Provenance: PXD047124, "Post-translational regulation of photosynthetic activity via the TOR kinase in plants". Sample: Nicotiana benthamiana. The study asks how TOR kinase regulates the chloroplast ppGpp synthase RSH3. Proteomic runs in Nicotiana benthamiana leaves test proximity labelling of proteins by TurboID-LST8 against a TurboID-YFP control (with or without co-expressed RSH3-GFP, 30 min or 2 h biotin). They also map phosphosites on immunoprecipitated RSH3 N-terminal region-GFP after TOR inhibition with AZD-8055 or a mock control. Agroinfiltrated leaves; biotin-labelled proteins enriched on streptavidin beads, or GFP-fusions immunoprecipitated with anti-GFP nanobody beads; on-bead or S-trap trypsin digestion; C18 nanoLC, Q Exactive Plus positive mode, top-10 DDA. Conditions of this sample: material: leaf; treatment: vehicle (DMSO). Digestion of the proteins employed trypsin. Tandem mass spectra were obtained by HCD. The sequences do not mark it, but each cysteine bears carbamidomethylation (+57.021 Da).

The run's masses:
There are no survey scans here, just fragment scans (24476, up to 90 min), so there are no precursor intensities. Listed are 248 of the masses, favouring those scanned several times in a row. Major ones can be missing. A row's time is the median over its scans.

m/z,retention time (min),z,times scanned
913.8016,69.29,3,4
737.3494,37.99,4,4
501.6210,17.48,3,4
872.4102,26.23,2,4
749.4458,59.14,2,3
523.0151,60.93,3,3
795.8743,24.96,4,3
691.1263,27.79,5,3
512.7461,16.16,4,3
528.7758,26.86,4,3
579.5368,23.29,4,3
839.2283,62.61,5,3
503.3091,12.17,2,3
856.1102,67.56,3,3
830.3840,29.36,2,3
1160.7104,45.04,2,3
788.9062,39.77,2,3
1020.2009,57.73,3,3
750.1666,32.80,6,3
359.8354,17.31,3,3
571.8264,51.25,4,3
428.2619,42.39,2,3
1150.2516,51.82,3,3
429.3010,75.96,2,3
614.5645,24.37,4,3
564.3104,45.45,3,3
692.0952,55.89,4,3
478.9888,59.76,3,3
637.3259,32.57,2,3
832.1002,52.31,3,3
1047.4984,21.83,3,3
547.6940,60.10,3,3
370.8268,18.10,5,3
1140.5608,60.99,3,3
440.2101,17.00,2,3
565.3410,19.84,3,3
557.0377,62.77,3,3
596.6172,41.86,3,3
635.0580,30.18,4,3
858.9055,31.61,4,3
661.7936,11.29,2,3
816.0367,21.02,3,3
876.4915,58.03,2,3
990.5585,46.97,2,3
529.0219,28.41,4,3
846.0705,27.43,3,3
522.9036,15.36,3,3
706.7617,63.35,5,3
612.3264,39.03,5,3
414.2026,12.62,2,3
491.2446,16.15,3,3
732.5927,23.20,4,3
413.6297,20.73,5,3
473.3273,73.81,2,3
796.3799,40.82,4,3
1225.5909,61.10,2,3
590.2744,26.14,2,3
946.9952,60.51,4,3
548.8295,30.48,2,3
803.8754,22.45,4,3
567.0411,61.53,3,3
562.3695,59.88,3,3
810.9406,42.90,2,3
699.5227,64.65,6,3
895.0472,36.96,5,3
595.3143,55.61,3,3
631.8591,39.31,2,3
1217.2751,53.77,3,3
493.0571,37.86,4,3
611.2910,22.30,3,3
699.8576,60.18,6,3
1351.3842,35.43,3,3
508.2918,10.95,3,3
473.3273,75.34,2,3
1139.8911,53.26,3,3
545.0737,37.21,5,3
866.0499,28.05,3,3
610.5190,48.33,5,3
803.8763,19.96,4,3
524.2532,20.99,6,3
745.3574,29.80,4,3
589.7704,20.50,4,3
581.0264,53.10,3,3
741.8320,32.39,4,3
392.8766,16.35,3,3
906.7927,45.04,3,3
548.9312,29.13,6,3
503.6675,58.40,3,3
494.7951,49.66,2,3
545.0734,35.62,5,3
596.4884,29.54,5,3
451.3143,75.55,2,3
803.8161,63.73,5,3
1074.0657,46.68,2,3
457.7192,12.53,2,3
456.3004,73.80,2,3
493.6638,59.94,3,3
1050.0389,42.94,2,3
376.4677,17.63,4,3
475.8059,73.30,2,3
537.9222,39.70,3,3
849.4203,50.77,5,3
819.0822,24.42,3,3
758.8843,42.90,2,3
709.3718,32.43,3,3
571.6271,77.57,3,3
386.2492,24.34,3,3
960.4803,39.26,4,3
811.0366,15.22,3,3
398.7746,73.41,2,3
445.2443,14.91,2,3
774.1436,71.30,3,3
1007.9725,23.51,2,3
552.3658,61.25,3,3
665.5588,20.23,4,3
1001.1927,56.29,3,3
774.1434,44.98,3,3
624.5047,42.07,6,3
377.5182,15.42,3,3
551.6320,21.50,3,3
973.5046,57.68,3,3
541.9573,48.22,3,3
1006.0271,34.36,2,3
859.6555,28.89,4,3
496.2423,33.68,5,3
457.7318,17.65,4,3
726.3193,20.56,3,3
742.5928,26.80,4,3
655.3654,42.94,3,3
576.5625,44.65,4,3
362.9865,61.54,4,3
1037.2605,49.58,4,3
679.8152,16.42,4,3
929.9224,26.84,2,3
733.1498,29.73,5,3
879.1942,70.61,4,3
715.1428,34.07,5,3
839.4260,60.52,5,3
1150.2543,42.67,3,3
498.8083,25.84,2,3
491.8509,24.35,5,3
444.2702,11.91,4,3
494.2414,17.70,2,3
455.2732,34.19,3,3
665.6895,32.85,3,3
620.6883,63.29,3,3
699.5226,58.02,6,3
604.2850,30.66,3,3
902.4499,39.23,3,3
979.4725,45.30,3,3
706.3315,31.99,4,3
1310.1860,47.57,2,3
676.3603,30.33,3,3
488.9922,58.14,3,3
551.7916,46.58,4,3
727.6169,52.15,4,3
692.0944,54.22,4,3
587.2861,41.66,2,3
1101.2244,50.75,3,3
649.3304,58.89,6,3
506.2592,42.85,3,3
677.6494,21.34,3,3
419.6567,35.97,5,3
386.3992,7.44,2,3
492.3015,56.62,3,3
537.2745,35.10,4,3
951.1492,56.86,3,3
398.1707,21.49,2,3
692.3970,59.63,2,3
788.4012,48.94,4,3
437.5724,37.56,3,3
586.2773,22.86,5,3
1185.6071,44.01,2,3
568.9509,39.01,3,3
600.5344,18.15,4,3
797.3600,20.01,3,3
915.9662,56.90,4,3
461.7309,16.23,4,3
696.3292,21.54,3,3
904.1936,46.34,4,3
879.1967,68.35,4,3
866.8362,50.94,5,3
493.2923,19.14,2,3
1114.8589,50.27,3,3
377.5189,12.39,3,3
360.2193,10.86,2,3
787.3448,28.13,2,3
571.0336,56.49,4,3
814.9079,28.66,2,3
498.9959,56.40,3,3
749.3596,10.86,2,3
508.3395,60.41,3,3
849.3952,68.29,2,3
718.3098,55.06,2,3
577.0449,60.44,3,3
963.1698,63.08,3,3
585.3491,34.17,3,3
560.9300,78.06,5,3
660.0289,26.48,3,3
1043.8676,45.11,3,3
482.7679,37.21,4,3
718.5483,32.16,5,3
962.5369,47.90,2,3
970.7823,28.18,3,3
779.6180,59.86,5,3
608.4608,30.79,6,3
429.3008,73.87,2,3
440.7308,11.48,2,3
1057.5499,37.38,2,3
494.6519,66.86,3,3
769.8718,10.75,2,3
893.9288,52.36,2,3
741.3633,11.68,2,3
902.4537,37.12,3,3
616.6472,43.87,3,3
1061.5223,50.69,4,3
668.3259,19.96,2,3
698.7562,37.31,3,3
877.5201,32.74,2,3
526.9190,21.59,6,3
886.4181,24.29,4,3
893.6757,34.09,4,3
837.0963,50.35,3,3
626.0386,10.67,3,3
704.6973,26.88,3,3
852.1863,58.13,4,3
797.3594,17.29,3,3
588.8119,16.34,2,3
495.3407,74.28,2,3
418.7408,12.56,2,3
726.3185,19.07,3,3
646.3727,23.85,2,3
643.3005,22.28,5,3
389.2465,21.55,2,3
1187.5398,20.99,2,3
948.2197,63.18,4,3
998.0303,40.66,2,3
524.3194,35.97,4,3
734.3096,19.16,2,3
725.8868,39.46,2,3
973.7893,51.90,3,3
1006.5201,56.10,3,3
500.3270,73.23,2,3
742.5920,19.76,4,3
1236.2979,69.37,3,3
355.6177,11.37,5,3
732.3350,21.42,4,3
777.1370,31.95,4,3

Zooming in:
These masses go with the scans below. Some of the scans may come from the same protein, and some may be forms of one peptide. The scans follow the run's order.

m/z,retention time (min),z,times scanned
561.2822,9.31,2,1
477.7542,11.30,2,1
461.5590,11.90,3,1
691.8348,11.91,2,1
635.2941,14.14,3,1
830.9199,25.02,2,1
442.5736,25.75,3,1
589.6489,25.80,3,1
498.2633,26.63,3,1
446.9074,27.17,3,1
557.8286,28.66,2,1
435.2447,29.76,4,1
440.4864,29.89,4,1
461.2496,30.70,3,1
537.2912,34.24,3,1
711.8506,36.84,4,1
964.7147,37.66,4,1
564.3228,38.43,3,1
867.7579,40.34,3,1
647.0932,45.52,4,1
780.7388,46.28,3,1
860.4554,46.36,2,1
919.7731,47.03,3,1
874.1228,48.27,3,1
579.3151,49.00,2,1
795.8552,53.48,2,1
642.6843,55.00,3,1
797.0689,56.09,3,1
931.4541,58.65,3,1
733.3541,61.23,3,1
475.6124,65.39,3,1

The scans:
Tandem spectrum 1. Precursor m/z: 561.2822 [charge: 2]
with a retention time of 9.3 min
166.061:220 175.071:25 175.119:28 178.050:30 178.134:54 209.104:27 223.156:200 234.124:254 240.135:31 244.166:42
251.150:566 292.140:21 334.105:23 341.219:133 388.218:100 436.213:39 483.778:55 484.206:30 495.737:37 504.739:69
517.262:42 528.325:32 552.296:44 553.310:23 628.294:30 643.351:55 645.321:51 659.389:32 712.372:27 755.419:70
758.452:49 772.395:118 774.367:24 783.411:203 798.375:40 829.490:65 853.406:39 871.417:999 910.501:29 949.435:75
Top candidate: LHPEQEGPSK (0.99)
Protein: a variant or close relative of ABC transporter F family member 4-like (LOC104223746, A0A1U7W0J8, Nicotiana sylvestris)
Ion assignments: a2 (223.156); b2 (251.150); y4 (388.218); y8++ (436.213); internal-PEQE (484.206); y9-H2O++ (495.737); y9++ (504.739); y5 (517.262); y6-NH3 (628.294); y6 (645.321); y7 (774.367); y8-H2O (853.406); y8 (871.417)

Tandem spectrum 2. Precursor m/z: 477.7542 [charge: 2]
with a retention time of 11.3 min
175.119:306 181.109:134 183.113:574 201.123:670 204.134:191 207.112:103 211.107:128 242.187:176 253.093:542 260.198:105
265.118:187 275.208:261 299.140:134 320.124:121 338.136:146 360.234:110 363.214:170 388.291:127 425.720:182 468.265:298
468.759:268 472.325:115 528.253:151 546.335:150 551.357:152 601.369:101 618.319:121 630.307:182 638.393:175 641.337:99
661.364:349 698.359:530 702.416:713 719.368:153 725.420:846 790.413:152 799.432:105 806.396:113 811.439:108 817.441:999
Top candidate: HDTELIAR (0.99)
Protein: Chorismate synthase (LOC104231760, A0A1U7WWY9, Nicotiana sylvestris)
Ion assignments: y1 (175.119); b2 (253.093); y4 (472.325); y5 (601.369); y6 (702.416); y7-H2O (799.432); y7 (817.441)

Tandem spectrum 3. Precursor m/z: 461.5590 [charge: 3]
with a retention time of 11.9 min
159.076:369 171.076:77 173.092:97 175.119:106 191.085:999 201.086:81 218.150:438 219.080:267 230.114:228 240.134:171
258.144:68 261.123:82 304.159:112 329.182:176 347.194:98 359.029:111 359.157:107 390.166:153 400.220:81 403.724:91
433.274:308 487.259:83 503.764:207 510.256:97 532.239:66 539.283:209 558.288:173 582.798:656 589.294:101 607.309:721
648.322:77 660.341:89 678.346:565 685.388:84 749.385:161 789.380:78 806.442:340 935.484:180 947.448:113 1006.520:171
Top candidate: SMSAAEKAPYEAK (0.99)
Protein: High mobility group B protein 1 (LOC104223459, A0A1U7WEY4, Nicotiana sylvestris)
Ion assignments: internal-SA (159.076); internal-AE-CO (173.092); a2 (191.085); internal-AE (201.086); y2 (218.150); b2 (219.080); internal-SAA (230.114); internal-EK-H2O (240.134); internal-EK (258.144); internal-PY (261.123); y5++ (304.159); y3-H2O (329.182); y3 (347.194); internal-SAAE (359.157); internal-PYE (390.166); internal-AAEK (400.220); y7++ (403.724); y9++ (503.764); y4 (510.256); y10++ (539.283); y11++ (582.798); y5-H2O (589.294); y5 (607.309); y12++ (648.322); y6-H2O (660.341); y6 (678.346); y7 (806.442); y8 (935.484); y9 (1006.520)

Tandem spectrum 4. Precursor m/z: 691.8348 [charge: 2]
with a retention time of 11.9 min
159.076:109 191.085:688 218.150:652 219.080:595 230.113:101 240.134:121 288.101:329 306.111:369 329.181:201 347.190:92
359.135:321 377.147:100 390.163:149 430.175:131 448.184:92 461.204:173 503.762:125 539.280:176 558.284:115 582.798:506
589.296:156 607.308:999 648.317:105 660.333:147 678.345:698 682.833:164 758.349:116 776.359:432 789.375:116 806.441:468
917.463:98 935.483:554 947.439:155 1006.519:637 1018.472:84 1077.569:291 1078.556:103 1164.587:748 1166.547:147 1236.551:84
Same neutral mass as scan 3, in a different charge state and at about the same time. Recurring here: that scan's y6, y7, y8, y9, y9++, y10++, y11++ and y12++.
Top candidate: SMSAAEKAPYEAK (0.99)
Protein: High mobility group B protein 1 (LOC104223459, A0A1U7WEY4, Nicotiana sylvestris)
Ion assignments: internal-SA (159.076); a2 (191.085); y2 (218.150); b2 (219.080); internal-SAA (230.113); b3-H2O (288.101); b3 (306.111); y3-H2O (329.181); y3 (347.190); b4-H2O (359.135); b4 (377.147); internal-PYE (390.163); b5-H2O (430.175); b5 (448.184); internal-APYE (461.204); y9++ (503.762); y10++ (539.280); y11++ (582.798); y5-H2O (589.296); y5 (607.308); y12++ (648.317); y6-H2O (660.333); y6 (678.345); precursor-H2O++ (682.833); b8-H2O (758.349); b8 (776.359); y7 (806.441); y8-H2O (917.463); y8 (935.483); y9 (1006.519); b10-H2O (1018.472); y11 (1164.587); b12 (1236.551)

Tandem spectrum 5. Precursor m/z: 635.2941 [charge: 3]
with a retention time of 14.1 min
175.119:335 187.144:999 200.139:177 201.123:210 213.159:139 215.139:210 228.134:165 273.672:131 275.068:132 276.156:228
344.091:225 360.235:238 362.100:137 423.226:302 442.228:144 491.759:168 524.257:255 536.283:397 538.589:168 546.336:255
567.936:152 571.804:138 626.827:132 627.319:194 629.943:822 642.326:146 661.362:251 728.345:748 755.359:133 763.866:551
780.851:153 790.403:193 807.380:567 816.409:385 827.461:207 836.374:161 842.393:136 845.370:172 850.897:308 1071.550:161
Top candidate: TIEVEEEEEPKEGEEK (0.90)
Protein: Heat shock protein 81-1-like (LOC104218452, A0A1U7VZ16, Nicotiana sylvestris)
Ion assignments: a2 (187.144); b2 (215.139); y2 (276.156); y13++ (780.851); y7 (816.409); y14++ (845.370)

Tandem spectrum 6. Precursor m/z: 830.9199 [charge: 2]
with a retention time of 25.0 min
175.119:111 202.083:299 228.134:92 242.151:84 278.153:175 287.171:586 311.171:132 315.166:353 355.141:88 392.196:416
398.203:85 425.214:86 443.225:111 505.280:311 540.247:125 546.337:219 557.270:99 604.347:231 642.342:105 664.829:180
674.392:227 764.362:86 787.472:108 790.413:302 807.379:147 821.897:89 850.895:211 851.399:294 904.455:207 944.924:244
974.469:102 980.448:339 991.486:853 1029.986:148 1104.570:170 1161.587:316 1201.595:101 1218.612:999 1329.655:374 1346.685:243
Top candidate: SGGIQGGISNGEVINMK (0.99)
Protein: Chorismate synthase (LOC104231760, A0A1U7WWY9, Nicotiana sylvestris)
Ion assignments: b3 (202.083); internal-IN (228.134); internal-IQ (242.151); y2 (278.153); a4 (287.171); b4 (315.166); y3 (392.196); b5-H2O (425.214); b5 (443.225); y4 (505.280); b7 (557.270); y5 (604.347); y13-H2O++ (664.829); y7 (790.413); y8 (904.455); y9-NH3 (974.469); y9 (991.486); y10 (1104.570); y11 (1161.587); y12-NH3 (1201.595); y12 (1218.612); y13-NH3 (1329.655)

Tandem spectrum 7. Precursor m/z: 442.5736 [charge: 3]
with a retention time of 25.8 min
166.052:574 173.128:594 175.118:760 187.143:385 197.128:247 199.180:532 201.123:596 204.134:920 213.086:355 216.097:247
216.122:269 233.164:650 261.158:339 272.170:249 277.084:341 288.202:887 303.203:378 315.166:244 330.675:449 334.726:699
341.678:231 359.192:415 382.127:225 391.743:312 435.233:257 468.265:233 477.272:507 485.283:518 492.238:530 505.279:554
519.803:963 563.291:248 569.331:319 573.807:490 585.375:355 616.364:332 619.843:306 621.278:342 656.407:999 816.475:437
Top candidate: SGEVHSLAELVGK (0.99)
Protein: Uncharacterized protein LOC104233188 (LOC104233188, A0A1U7WY39, Nicotiana sylvestris)
Ion assignments: y2 (204.134); y3 (303.203); y9-H2O++ (468.265); y9++ (477.272); y6 (616.364); y12++ (619.843); y8 (816.475)

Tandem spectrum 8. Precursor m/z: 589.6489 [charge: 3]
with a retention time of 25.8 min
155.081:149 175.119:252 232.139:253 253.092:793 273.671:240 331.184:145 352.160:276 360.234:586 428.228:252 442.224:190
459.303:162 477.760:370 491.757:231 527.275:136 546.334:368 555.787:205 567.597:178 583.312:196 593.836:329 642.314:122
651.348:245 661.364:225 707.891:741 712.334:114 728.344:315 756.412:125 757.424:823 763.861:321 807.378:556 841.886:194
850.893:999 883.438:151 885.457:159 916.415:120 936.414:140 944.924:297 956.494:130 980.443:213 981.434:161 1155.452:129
Top candidate: DHVLDQLGLGSSVGGRR via the M+1 peak (0.90)
Protein: Protein transport protein SEC23 (LOC104245199, A0A1U7YII8, Nicotiana sylvestris)
Ion assignments: y1 (175.119); b2 (253.092); b3 (352.160); precursor-H2O+++ (583.312); y12++ (593.836); y13++ (651.348); y14++ (707.891); y15++ (757.424)

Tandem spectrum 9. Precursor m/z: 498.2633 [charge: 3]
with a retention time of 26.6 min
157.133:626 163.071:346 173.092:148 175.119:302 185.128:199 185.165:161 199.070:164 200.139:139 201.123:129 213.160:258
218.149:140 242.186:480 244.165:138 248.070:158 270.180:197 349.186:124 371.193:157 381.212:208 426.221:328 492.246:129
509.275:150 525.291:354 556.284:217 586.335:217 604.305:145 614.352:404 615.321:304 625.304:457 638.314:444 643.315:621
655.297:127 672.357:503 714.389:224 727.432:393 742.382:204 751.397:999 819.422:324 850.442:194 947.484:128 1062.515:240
Top candidate: GRDINSVLEQYAK (0.99)
Protein: Uridine kinase (LOC104210309, A0A1U7UTE8, Nicotiana sylvestris)
Ion assignments: y2-H2O (200.139); y2-NH3 (201.123); y2 (218.149); internal-LEQ (371.193); y3 (381.212); y4-NH3 (492.246); y4 (509.275); b5 (556.284); a6 (615.321); b6-H2O (625.304); y5 (638.314); b6 (643.315); a7 (714.389); b7 (742.382); y6 (751.397)

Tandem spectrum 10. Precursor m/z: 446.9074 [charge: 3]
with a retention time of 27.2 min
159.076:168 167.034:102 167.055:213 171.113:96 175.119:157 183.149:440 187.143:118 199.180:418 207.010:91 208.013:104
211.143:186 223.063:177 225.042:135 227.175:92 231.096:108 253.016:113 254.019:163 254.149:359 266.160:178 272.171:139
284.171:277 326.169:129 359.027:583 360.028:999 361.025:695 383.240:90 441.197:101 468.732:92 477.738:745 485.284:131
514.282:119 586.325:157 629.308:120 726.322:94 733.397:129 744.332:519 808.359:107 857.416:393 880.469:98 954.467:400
Top candidate: GTIIPLDDMVHK (0.99)
Protein: Benzyl alcohol O-benzoyltransferase (LOC104249987, A0A1U7Z0B0, Nicotiana sylvestris)
Ion assignments: b2 (159.076); b3-H2O (254.149); y2-H2O (266.160); y2 (284.171); internal-PLD (326.169); y3 (383.240); internal-PLDD (441.197); y8-H2O++ (468.732); y8++ (477.738); y4 (514.282); y5 (629.308); y6-H2O (726.322); y6 (744.332); y7 (857.416); y8 (954.467)

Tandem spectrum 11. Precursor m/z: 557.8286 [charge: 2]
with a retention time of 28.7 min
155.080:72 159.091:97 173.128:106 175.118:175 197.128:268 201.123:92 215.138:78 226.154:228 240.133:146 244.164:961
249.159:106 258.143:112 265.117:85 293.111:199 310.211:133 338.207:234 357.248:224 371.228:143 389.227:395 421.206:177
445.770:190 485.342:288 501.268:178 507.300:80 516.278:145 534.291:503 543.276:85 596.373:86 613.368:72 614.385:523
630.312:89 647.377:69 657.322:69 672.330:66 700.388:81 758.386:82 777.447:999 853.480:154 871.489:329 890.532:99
Top candidate: [Gln->pyro-Glu]-QLIYEKLPK (0.99)
Protein: Uridine kinase (LOC104210309, A0A1U7UTE8, Nicotiana sylvestris)
Ion assignments: a2 (197.128); y2-H2O (226.154); internal-EK-H2O (240.133); y2 (244.164); internal-EK (258.143); internal-YE-CO (265.117); internal-YE (293.111); a3 (310.211); b3 (338.207); y3 (357.248); internal-EKL (371.228); y6++ (389.227); internal-YEK (421.206); y7++ (445.770); y4 (485.342); b4 (501.268); internal-IYEK (534.291); y5-H2O (596.373); y5 (614.385); b5 (630.312); y6 (777.447); b7-H2O (853.480); b7 (871.489); y7 (890.532)

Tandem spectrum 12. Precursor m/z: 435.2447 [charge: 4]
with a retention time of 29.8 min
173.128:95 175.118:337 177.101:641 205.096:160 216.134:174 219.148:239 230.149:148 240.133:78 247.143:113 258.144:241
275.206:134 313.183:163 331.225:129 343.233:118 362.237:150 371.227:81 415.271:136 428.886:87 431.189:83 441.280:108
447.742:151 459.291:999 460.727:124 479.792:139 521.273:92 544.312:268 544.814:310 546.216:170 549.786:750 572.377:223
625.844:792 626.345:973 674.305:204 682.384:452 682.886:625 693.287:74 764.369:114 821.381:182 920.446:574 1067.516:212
Top candidate: FVKPAFDDFVLPSKK (0.99)
Protein: Uridine kinase (LOC104210309, A0A1U7UTE8, Nicotiana sylvestris)
Ion assignments: a2 (219.148); y4++ (230.149); b2 (247.143); y2 (275.206); internal-PSK (313.183); y3 (362.237); internal-PAFD (431.189); y4-H2O (441.280); y4 (459.291); b8++ (460.727); internal-PAFDD (546.216); y5 (572.377); internal-PAFDDF (693.287); b8 (920.446); b9 (1067.516)

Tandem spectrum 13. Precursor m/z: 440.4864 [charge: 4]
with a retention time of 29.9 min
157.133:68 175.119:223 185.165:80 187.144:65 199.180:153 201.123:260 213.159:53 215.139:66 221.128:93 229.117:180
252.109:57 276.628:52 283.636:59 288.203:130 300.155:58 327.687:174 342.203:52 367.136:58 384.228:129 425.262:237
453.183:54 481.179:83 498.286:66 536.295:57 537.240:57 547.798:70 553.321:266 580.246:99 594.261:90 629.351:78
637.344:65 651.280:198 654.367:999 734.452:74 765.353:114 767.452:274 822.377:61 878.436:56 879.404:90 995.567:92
Top candidate: GGDNHVAIDLITQHIR (0.99)
Protein: Uridine kinase (LOC104210309, A0A1U7UTE8, Nicotiana sylvestris)
Ion assignments: y1 (175.119); internal-IT-CO (187.144); internal-ID-CO (201.123); internal-IT (215.139); internal-ID (229.117); internal-NH (252.109); y2 (288.203); internal-AID (300.155); y5++ (327.687); internal-IDL (342.203); internal-DNH (367.136); y6++ (384.228); y3 (425.262); a5 (453.183); b5 (481.179); y8++ (498.286); y4-NH3 (536.295); y4 (553.321); b6 (580.246); y5-NH3 (637.344); b7 (651.280); y5 (654.367); y6 (767.452); y8 (995.567)

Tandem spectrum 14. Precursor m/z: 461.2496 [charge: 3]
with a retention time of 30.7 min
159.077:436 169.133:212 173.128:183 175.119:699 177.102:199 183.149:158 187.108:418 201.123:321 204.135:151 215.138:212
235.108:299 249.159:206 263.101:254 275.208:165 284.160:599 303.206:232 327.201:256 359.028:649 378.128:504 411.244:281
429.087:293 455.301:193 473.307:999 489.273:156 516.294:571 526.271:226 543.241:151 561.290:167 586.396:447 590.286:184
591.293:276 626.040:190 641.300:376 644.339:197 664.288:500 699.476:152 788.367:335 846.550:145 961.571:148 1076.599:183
Top candidate: SAFDDFILPTKK (0.99)
Protein: a variant or close relative of Uridine kinase (LOC104210309, A0A1U7UTE8, Nicotiana sylvestris)
Ion assignments: b2 (159.077); y2 (275.208); internal-PTK (327.201); internal-FDD (378.128); y4-H2O (455.301); y4 (473.307); internal-DFIL (489.273); y5 (586.396); y6 (699.476); y7 (846.550); y8 (961.571); y9 (1076.599)

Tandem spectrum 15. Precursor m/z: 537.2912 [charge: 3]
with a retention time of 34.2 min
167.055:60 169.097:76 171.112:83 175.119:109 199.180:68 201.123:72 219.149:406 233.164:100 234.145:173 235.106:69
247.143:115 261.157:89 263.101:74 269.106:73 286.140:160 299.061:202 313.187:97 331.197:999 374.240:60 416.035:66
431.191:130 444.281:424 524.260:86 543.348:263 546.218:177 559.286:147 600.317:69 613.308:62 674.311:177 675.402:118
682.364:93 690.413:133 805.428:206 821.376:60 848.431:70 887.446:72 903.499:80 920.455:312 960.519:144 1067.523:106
Relative to scan 12, the neutral mass is about 128.10 Da lighter. The peaks in common include scan 12's b2, b8 and b9. Moved by the same mass: that scan's y3 to 234.145 (y2 here), y4 to 331.197 (y3 here), y5 to 444.281 (y4 here).
Top candidate: FVKPAFDDFVLPSK (0.99)
Protein: Uridine kinase (LOC104210309, A0A1U7UTE8, Nicotiana sylvestris)
Ion assignments: internal-PA (169.097); a2 (219.149); y2 (234.145); internal-FD-CO (235.106); b2 (247.143); internal-FD (263.101); y3-H2O (313.187); y3 (331.197); internal-PAFD (431.191); y4 (444.281); y5 (543.348); internal-PAFDD (546.218); y12++ (682.364); y6 (690.413); b7 (805.428); b8 (920.455); b9 (1067.523)

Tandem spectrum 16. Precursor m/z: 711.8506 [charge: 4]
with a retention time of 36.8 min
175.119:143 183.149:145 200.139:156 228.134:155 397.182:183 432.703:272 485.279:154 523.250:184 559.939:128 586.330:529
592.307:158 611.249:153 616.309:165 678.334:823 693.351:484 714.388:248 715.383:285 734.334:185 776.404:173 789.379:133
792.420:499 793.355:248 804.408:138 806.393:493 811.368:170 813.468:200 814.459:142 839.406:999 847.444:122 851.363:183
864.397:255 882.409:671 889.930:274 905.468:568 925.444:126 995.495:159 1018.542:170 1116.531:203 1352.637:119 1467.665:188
Top candidate: AHTDWVTAIATPIDNSDMIVTSSRDK (0.90)
Protein: Guanine nucleotide-binding protein subunit beta-like protein (LOC104225937, A0A1U7WN71, Nicotiana sylvestris)
Ion assignments: b7-H2O++ (397.182); b8-H2O++ (432.703); y15+++ (559.939); y5 (592.307); b5 (611.249); y6 (693.351); y13++ (734.334); y7 (792.420); b7-H2O (793.355); b7 (811.368); y15++ (839.406); b8-H2O (864.397); b8 (882.409); y16++ (889.930); y17++ (925.444); b9 (995.495); y9-H2O (1018.542); y12 (1352.637); y13 (1467.665)

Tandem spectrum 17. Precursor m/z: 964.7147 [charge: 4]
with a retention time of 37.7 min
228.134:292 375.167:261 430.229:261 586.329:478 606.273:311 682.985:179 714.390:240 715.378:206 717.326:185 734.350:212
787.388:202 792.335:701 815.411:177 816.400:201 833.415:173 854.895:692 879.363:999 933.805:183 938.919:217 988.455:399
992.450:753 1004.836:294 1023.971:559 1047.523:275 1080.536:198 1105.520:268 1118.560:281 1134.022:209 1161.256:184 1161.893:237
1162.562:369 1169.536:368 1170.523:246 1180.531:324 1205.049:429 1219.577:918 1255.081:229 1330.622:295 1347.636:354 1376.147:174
Top candidate: DYFDGKEPNKGVNPDEAVAYGAAVQGGILSGEGGDETK via the M+1 peak (0.90)
Protein: Luminal-binding protein 5 (BIP5, Q03685, Nicotiana tabacum) (or a close relative)
Ion assignments: internal-VQ (228.134); y6 (606.273); b19+++ (682.985); y8 (792.335); y9 (879.363); b17++ (938.919); b18++ (988.455); y10 (992.450); b19++ (1023.971); y11 (1105.520); b21++ (1134.022); y12 (1162.562); b22++ (1169.536); b23++ (1205.049); y13 (1219.577); y14-NH3 (1330.622); y14 (1347.636)

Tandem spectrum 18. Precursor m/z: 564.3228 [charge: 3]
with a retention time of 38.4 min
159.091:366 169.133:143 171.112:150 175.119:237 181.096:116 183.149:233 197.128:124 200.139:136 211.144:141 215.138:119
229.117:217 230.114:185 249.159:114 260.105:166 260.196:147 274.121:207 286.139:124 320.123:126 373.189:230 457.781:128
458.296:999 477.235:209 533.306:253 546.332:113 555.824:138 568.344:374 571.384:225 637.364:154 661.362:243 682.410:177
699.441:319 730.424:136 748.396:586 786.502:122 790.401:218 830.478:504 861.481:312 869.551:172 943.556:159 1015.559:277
Top candidate: KFSGLSQIMQIPTLK (0.99)
Protein: 50S ribosomal protein L31 (LOC104233516, A0A1U7XFI9, Nicotiana sylvestris)
Ion assignments: internal-GL (171.112); internal-IP-CO (183.149); internal-TL-H2O (197.128); internal-IP (211.144); internal-TL (215.138); internal-MQ (260.105); y2 (260.196); internal-QIM (373.189); y4 (458.296); b5 (533.306); y5 (571.384); y6-NH3 (682.410); y6 (699.441); b7 (748.396); y7 (830.478); b8 (861.481); y8 (943.556)

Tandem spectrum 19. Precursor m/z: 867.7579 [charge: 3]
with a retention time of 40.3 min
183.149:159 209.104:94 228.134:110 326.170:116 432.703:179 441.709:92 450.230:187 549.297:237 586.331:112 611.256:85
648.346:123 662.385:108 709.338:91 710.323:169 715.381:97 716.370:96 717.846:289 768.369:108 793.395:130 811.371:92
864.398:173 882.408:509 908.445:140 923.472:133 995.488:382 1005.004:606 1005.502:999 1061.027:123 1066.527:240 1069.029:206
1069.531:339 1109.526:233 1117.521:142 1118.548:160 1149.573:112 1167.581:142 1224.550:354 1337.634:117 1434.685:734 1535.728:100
Compared with scan 16, this peptide measures about 243.12 Da lighter. The peaks in common include scan 16's b5, b7, b8 and b9. Shifted by that mass, divided by the ion's charge: that scan's y6 to 450.230 (y4 here), y7 to 549.297 (y5 here), y12 to 1109.526 (y10 here), y13 to 1224.550 (y11 here), y15++ to 717.846 (y13++ here).
Top candidate: AHTDWVTAIATPIDNSDMIVTSSR (0.99)
Protein: Guanine nucleotide-binding protein subunit beta-like protein (LOC104225937, A0A1U7WN71, Nicotiana sylvestris)
Ion assignments: b2 (209.104); internal-PID (326.170); b8-H2O++ (432.703); b8++ (441.709); y4 (450.230); y5 (549.297); b5 (611.256); y6 (662.385); y13-NH3++ (709.338); b6 (710.323); y13++ (717.846); y14++ (768.369); b7 (811.371); b8-H2O (864.398); b8 (882.408); y8 (908.445); b9 (995.488); b10 (1066.527); y10 (1109.526); b11-H2O (1149.573); b11 (1167.581); y11 (1224.550); y12 (1337.634); y13 (1434.685); y14 (1535.728)

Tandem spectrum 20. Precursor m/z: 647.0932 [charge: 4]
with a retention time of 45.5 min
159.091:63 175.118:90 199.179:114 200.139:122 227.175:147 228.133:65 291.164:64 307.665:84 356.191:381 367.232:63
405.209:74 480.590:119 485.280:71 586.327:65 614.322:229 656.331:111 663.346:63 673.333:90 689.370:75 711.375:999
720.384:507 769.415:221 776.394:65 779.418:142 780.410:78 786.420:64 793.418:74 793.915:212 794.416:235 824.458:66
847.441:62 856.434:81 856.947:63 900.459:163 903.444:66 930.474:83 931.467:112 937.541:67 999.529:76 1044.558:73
Top candidate: NLKQGDIMVFPQGLLHFQ[Deamidated]INSGK (0.50); NLKQGDIMVFPQ[Deamidated]GLLHFQINSGK (0.40)
Protein: Germin-like protein (LOC104233238, A0A1U7WYB1, Nicotiana sylvestris)
Ion assignments (first sequence): internal-LL-CO (199.179); a2 (200.139); internal-LL (227.175); b2 (228.133); y3 (291.164); y4 (405.209); y13+++ (480.590); b6 (656.331); y12-NH3++ (663.346); y13-H2O++ (711.375); y13++ (720.384); b7 (769.415); y7-H2O (776.394); y14++ (793.915); y7 (794.416); y22+++ (824.458); b8 (900.459); y8 (931.467); b9 (999.529); y9 (1044.558)

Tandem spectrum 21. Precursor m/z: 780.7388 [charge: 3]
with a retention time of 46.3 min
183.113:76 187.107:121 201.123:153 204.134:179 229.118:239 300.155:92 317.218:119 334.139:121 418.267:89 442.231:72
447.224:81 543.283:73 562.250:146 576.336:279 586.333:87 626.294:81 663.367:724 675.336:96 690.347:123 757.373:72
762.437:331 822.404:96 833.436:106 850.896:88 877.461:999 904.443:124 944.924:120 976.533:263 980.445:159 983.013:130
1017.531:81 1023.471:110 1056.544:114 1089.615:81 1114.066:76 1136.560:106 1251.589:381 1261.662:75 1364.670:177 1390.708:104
Top candidate: LDFGELFKEGDLVDVSGTTIGK (0.99)
Protein: Large ribosomal subunit protein uL3c (RPL3, O80360, Nicotiana tabacum)
Ion assignments: y2-NH3 (187.107); a2 (201.123); y2 (204.134); b2 (229.118); internal-GEL (300.155); y3 (317.218); internal-FGE (334.139); y4 (418.267); internal-FGEL (447.224); b5 (562.250); y6 (576.336); b11++ (626.294); y7 (663.367); b6 (675.336); y8 (762.437); b7 (822.404); y16++ (833.436); y9 (877.461); y10 (976.533); y19++ (983.013); y20++ (1056.544); y11 (1089.615); y21++ (1114.066); b10 (1136.560); b11 (1251.589); y13 (1261.662); b12 (1364.670); y14 (1390.708)

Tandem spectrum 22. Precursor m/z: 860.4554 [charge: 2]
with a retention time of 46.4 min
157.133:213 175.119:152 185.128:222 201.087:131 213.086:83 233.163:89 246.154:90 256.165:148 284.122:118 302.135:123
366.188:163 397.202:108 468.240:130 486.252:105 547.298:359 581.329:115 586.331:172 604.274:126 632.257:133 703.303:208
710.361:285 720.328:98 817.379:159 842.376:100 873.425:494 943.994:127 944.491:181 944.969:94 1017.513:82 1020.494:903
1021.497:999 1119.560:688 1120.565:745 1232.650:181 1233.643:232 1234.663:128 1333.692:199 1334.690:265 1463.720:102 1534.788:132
Top candidate: AIAETLVFYYPFAGR via the M+2 peak (0.99)
Protein: Benzyl alcohol O-benzoyltransferase (LOC104249987, A0A1U7Z0B0, Nicotiana sylvestris)
Ion assignments: a2 (157.133); y1 (175.119); b2 (185.128); internal-AE (201.087); b3 (256.165); internal-AET-H2O (284.122); internal-AET (302.135); b5-H2O (468.240); b5 (486.252); y5 (547.298); b6-H2O (581.329); y6 (710.361); y7 (873.425); y8 (1020.494); y8 isotope (1021.497); y9 (1119.560); y9 isotope (1120.565); y10 (1232.650); y10 isotope (1233.643); y11 (1333.692); y11 isotope (1334.690)

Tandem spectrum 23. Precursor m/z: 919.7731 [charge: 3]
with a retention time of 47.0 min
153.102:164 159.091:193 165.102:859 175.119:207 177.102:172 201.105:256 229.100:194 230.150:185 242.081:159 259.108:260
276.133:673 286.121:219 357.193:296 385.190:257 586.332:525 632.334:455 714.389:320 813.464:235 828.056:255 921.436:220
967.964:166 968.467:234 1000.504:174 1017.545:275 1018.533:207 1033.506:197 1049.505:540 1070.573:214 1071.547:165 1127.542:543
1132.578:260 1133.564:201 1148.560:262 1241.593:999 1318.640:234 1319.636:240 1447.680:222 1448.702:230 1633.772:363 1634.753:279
Top candidate: FQPMGVYSTLWEADDWATRGGLEK (0.90)
Protein: Xyloglucan endotransglucosylase/hydrolase (LOC104239360, A0A1U7XZ87, Nicotiana sylvestris)
Ion assignments: W immonium (159.091); internal-PM-CO (201.105); internal-PM (229.100); b2-NH3 (259.108); b2 (276.133); internal-PMG (286.121); internal-PMGV (385.190); y8-H2O (813.464); y17++ (967.964); y17++ isotope (968.467); y9 (1017.545); y18++ (1049.505); y20++ (1127.542); y10 (1132.578); b22++ (1241.593); y12 (1318.640); y12 isotope (1319.636); y13 (1447.680); y14 (1633.772)

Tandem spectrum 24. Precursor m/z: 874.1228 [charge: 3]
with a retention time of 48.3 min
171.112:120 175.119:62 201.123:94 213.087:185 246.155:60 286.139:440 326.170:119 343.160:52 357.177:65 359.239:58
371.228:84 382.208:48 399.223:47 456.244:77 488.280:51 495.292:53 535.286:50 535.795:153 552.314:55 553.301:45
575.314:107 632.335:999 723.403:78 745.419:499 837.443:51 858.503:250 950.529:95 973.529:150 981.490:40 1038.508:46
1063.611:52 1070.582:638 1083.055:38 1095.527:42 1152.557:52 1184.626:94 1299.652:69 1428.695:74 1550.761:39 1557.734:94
Top candidate: unidentified

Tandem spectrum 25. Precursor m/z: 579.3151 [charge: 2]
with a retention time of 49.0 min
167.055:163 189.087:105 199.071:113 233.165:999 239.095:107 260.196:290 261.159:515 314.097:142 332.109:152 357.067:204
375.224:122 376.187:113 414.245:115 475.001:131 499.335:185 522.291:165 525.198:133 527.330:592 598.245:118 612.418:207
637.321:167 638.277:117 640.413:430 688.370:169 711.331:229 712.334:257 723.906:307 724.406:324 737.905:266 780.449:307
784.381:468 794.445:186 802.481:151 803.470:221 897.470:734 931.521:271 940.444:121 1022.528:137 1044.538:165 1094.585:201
Top candidate: IFLFDFDLK (0.98)
Protein: Uncharacterized protein LOC104215169 (LOC104215169, A0A1U7VMX9, Nicotiana sylvestris)
Ion assignments: a2 (233.165); y2 (260.196); b2 (261.159); y3 (375.224); internal-LFD (376.187); y4 (522.291); internal-FDFD (525.198); y5 (637.321); y6 (784.381); y7 (897.470); y8 (1044.538)
Apparently also in the isolation window: RISGLIYEETRGVLK (3+, m/z 578.67): b4 (414.245); b5 (527.330); b6 (640.413); y7 (802.481); y8 (931.521); y9 (1094.585)

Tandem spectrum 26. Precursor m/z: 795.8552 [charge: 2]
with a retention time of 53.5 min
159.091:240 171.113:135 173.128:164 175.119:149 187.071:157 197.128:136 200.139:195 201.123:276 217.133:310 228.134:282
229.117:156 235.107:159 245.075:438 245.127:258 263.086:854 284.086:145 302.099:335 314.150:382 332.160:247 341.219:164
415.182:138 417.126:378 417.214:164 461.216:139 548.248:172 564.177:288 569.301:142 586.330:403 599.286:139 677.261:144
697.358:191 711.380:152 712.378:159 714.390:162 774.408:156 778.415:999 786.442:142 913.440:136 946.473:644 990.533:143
Top candidate: unknown

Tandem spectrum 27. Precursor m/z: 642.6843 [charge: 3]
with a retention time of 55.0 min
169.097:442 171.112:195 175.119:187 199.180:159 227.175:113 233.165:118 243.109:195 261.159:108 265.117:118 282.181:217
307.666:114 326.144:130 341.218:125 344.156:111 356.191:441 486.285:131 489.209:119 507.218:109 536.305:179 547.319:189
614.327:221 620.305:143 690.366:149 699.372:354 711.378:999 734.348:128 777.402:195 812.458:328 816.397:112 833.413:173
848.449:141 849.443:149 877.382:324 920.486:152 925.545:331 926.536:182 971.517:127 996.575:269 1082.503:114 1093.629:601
Top candidate: NQTYLNVPAILYFLEK (0.99)
Protein: Small ribosomal subunit protein bS16c (rps16, Q3C1G1, Nicotiana sylvestris)
Ion assignments: b2 (243.109); internal-PAI (282.181); b3-H2O (326.144); b3 (344.156); b4-H2O (489.209); b4 (507.218); y4 (536.305); y9++ (547.319); b5 (620.305); y5 (699.372); b6 (734.348); y6 (812.458); b7-NH3 (816.397); b7 (833.413); y7 (925.545); y8 (996.575); y9 (1093.629)

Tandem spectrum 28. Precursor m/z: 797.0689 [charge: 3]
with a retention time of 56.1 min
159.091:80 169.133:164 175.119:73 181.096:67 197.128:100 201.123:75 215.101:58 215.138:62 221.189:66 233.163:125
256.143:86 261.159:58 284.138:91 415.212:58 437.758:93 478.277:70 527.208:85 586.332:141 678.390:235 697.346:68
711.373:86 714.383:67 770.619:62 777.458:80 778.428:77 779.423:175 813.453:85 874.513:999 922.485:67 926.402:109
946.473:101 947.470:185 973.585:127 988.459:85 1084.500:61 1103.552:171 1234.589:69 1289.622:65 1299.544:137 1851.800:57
Top candidate: LGMMSFFEESGTVVPVTVVGFR (0.90)
Protein: Large ribosomal subunit protein uL3c (RPL3, O80360, Nicotiana tabacum)
Ion assignments: internal-VP-CO (169.133); y1 (175.119); internal-VP (197.128); internal-TV (201.123); b3-H2O (284.138); y8++ (437.758); y4 (478.277); y6 (678.390); y7 (777.458); y15-H2O++ (779.423); y8 (874.513); y9 (973.585); b12-H2O (1299.544)

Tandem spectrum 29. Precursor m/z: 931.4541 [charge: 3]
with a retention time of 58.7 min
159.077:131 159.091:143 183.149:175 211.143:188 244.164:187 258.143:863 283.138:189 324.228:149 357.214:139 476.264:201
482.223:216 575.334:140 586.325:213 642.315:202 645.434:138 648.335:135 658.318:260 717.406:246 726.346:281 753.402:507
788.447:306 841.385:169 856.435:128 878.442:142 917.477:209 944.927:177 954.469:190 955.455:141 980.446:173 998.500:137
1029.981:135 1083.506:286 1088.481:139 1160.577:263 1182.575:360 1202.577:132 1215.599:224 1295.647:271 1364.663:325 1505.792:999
Top candidate: WVDAAVSTEELVQGFDQEAAAVVMAR (0.90)
Protein: Protein transport protein SEC23 (LOC104245199, A0A1U7YII8, Nicotiana sylvestris)
Ion assignments: W immonium (159.091); internal-AVS (258.143); y4 (476.264); y5 (575.334); b6 (642.315); y7 (717.406); y8 (788.447); y9 (917.477); b10 (1088.481); y11 (1160.577); y13 (1364.663)

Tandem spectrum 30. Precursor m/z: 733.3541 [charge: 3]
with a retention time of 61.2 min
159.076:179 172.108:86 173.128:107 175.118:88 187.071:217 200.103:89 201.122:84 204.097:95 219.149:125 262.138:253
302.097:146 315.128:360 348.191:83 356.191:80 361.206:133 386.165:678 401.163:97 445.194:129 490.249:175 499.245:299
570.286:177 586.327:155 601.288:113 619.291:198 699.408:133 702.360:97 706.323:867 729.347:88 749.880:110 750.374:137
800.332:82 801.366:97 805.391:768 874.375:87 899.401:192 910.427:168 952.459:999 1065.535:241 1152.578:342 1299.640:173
Top candidate: DAQAIADDVFSLFVSEEVDK (0.99)
Protein: ATP synthase gamma chain, chloroplastic (ATPC, P29790, Nicotiana tabacum)
Ion assignments: a2 (159.076); internal-AQ-CO (172.108); internal-SL-CO (173.128); b2 (187.071); internal-AQ (200.103); internal-SL (201.122); y2 (262.138); internal-ADD (302.097); b3 (315.128); internal-FSL (348.191); y3 (361.206); b4 (386.165); internal-ADDV (401.163); internal-VSEE (445.194); y4 (490.249); b5 (499.245); b6 (570.286); y5 (619.291); y6 (706.323); b8 (800.332); y7 (805.391); b9 (899.401); y8 (952.459); y9 (1065.535); y10 (1152.578); y11 (1299.640)

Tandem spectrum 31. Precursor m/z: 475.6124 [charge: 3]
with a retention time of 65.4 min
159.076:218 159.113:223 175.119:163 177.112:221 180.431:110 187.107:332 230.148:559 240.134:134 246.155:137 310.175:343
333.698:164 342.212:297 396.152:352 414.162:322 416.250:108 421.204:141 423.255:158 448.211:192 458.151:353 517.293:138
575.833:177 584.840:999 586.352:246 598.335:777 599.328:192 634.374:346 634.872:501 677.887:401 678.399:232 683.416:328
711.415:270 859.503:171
Top candidate: unknown

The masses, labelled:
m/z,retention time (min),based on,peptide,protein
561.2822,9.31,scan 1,LHPEQEGPSK,a variant or close relative of ABC transporter F family member 4-like (A0A1U7W0J8)
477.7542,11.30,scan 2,HDTELIAR,Chorismate synthase (A0A1U7WWY9)
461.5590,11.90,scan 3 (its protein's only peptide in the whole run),SMSAAEKAPYEAK,High mobility group B protein 1 (A0A1U7WEY4) (rests on one peptide)
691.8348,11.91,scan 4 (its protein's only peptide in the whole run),SMSAAEKAPYEAK,High mobility group B protein 1 (A0A1U7WEY4) (rests on one peptide)
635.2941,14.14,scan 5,TIEVEEEEEPKEGEEK,Heat shock protein 81-1-like (A0A1U7VZ16)
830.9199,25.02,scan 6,SGGIQGGISNGEVINMK,Chorismate synthase (A0A1U7WWY9)
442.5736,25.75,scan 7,SGEVHSLAELVGK,Uncharacterized protein LOC104233188 (A0A1U7WY39)
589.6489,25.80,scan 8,DHVLDQLGLGSSVGGRR via the M+1 peak,Protein transport protein SEC23 (A0A1U7YII8)
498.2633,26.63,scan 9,GRDINSVLEQYAK,Uridine kinase (A0A1U7UTE8)
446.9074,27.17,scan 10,GTIIPLDDMVHK,Benzyl alcohol O-benzoyltransferase (A0A1U7Z0B0)
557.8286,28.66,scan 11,[Gln->pyro-Glu]-QLIYEKLPK,Uridine kinase (A0A1U7UTE8)
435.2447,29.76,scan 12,FVKPAFDDFVLPSKK,Uridine kinase (A0A1U7UTE8)
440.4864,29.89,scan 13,GGDNHVAIDLITQHIR,Uridine kinase (A0A1U7UTE8)
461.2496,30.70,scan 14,SAFDDFILPTKK,a variant or close relative of Uridine kinase (A0A1U7UTE8)
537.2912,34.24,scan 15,FVKPAFDDFVLPSK,Uridine kinase (A0A1U7UTE8)
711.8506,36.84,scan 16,AHTDWVTAIATPIDNSDMIVTSSRDK,Guanine nucleotide-binding protein subunit beta-like protein (A0A1U7WN71)
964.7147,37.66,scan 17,DYFDGKEPNKGVNPDEAVAYGAAVQGGILSGEGGDETK via the M+1 peak,BIP5 (or a close relative)
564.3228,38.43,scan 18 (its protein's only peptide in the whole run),KFSGLSQIMQIPTLK,50S ribosomal protein L31 (A0A1U7XFI9) (rests on one peptide)
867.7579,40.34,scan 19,AHTDWVTAIATPIDNSDMIVTSSR,Guanine nucleotide-binding protein subunit beta-like protein (A0A1U7WN71)
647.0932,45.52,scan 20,NLKQGDIMVFPQGLLHFQ[Deamidated]INSGK (site uncertain),Germin-like protein (A0A1U7WYB1)
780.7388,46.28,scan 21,LDFGELFKEGDLVDVSGTTIGK,RPL3
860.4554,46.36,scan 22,AIAETLVFYYPFAGR via the M+2 peak,Benzyl alcohol O-benzoyltransferase (A0A1U7Z0B0)
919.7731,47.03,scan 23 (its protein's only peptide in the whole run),FQPMGVYSTLWEADDWATRGGLEK,Xyloglucan endotransglucosylase/hydrolase (A0A1U7XZ87) (rests on one peptide)
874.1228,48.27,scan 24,no label,-
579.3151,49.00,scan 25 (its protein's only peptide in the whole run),IFLFDFDLK,Uncharacterized protein LOC104215169 (A0A1U7VMX9) (rests on one peptide)
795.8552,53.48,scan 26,no label,-
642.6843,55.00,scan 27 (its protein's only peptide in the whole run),NQTYLNVPAILYFLEK,rps16 (rests on one peptide)
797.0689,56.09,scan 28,LGMMSFFEESGTVVPVTVVGFR,RPL3
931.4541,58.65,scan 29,WVDAAVSTEELVQGFDQEAAAVVMAR,Protein transport protein SEC23 (A0A1U7YII8)
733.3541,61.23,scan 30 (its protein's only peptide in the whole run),DAQAIADDVFSLFVSEEVDK,ATPC (rests on one peptide)
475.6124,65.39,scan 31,no label,-

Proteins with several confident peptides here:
- Scans 2 and 6: 2 peptides of Chorismate synthase (LOC104231760, A0A1U7WWY9, Nicotiana sylvestris). These scans cover residues 338-354 and 375-382 of its 441 residues.
- Scans 8 and 29: 2 peptides of Protein transport protein SEC23 (LOC104245199, A0A1U7YII8, Nicotiana sylvestris). These scans cover residues 203-219 and 510-535 of its 770 residues.
- Scans 9, 11, 12, 13, 14 and 15: 6 peptides of Uridine kinase (LOC104210309, A0A1U7UTE8, Nicotiana sylvestris) or of its close relatives.
- Scans 10 and 22: 2 peptides of Benzyl alcohol O-benzoyltransferase (LOC104249987, A0A1U7Z0B0, Nicotiana sylvestris). These scans cover residues 71-85 and 226-237 of its 460 residues.
- Scans 16 and 19: 2 peptides of Guanine nucleotide-binding protein subunit beta-like protein (LOC104225937, A0A1U7WN71, Nicotiana sylvestris). These scans cover residues 14-39 of its 328 residues.
- Scans 21 and 28: 2 peptides of Large ribosomal subunit protein uL3c (RPL3, O80360, Nicotiana tabacum). These scans cover residues 51-72 and 139-160 of its 259 residues.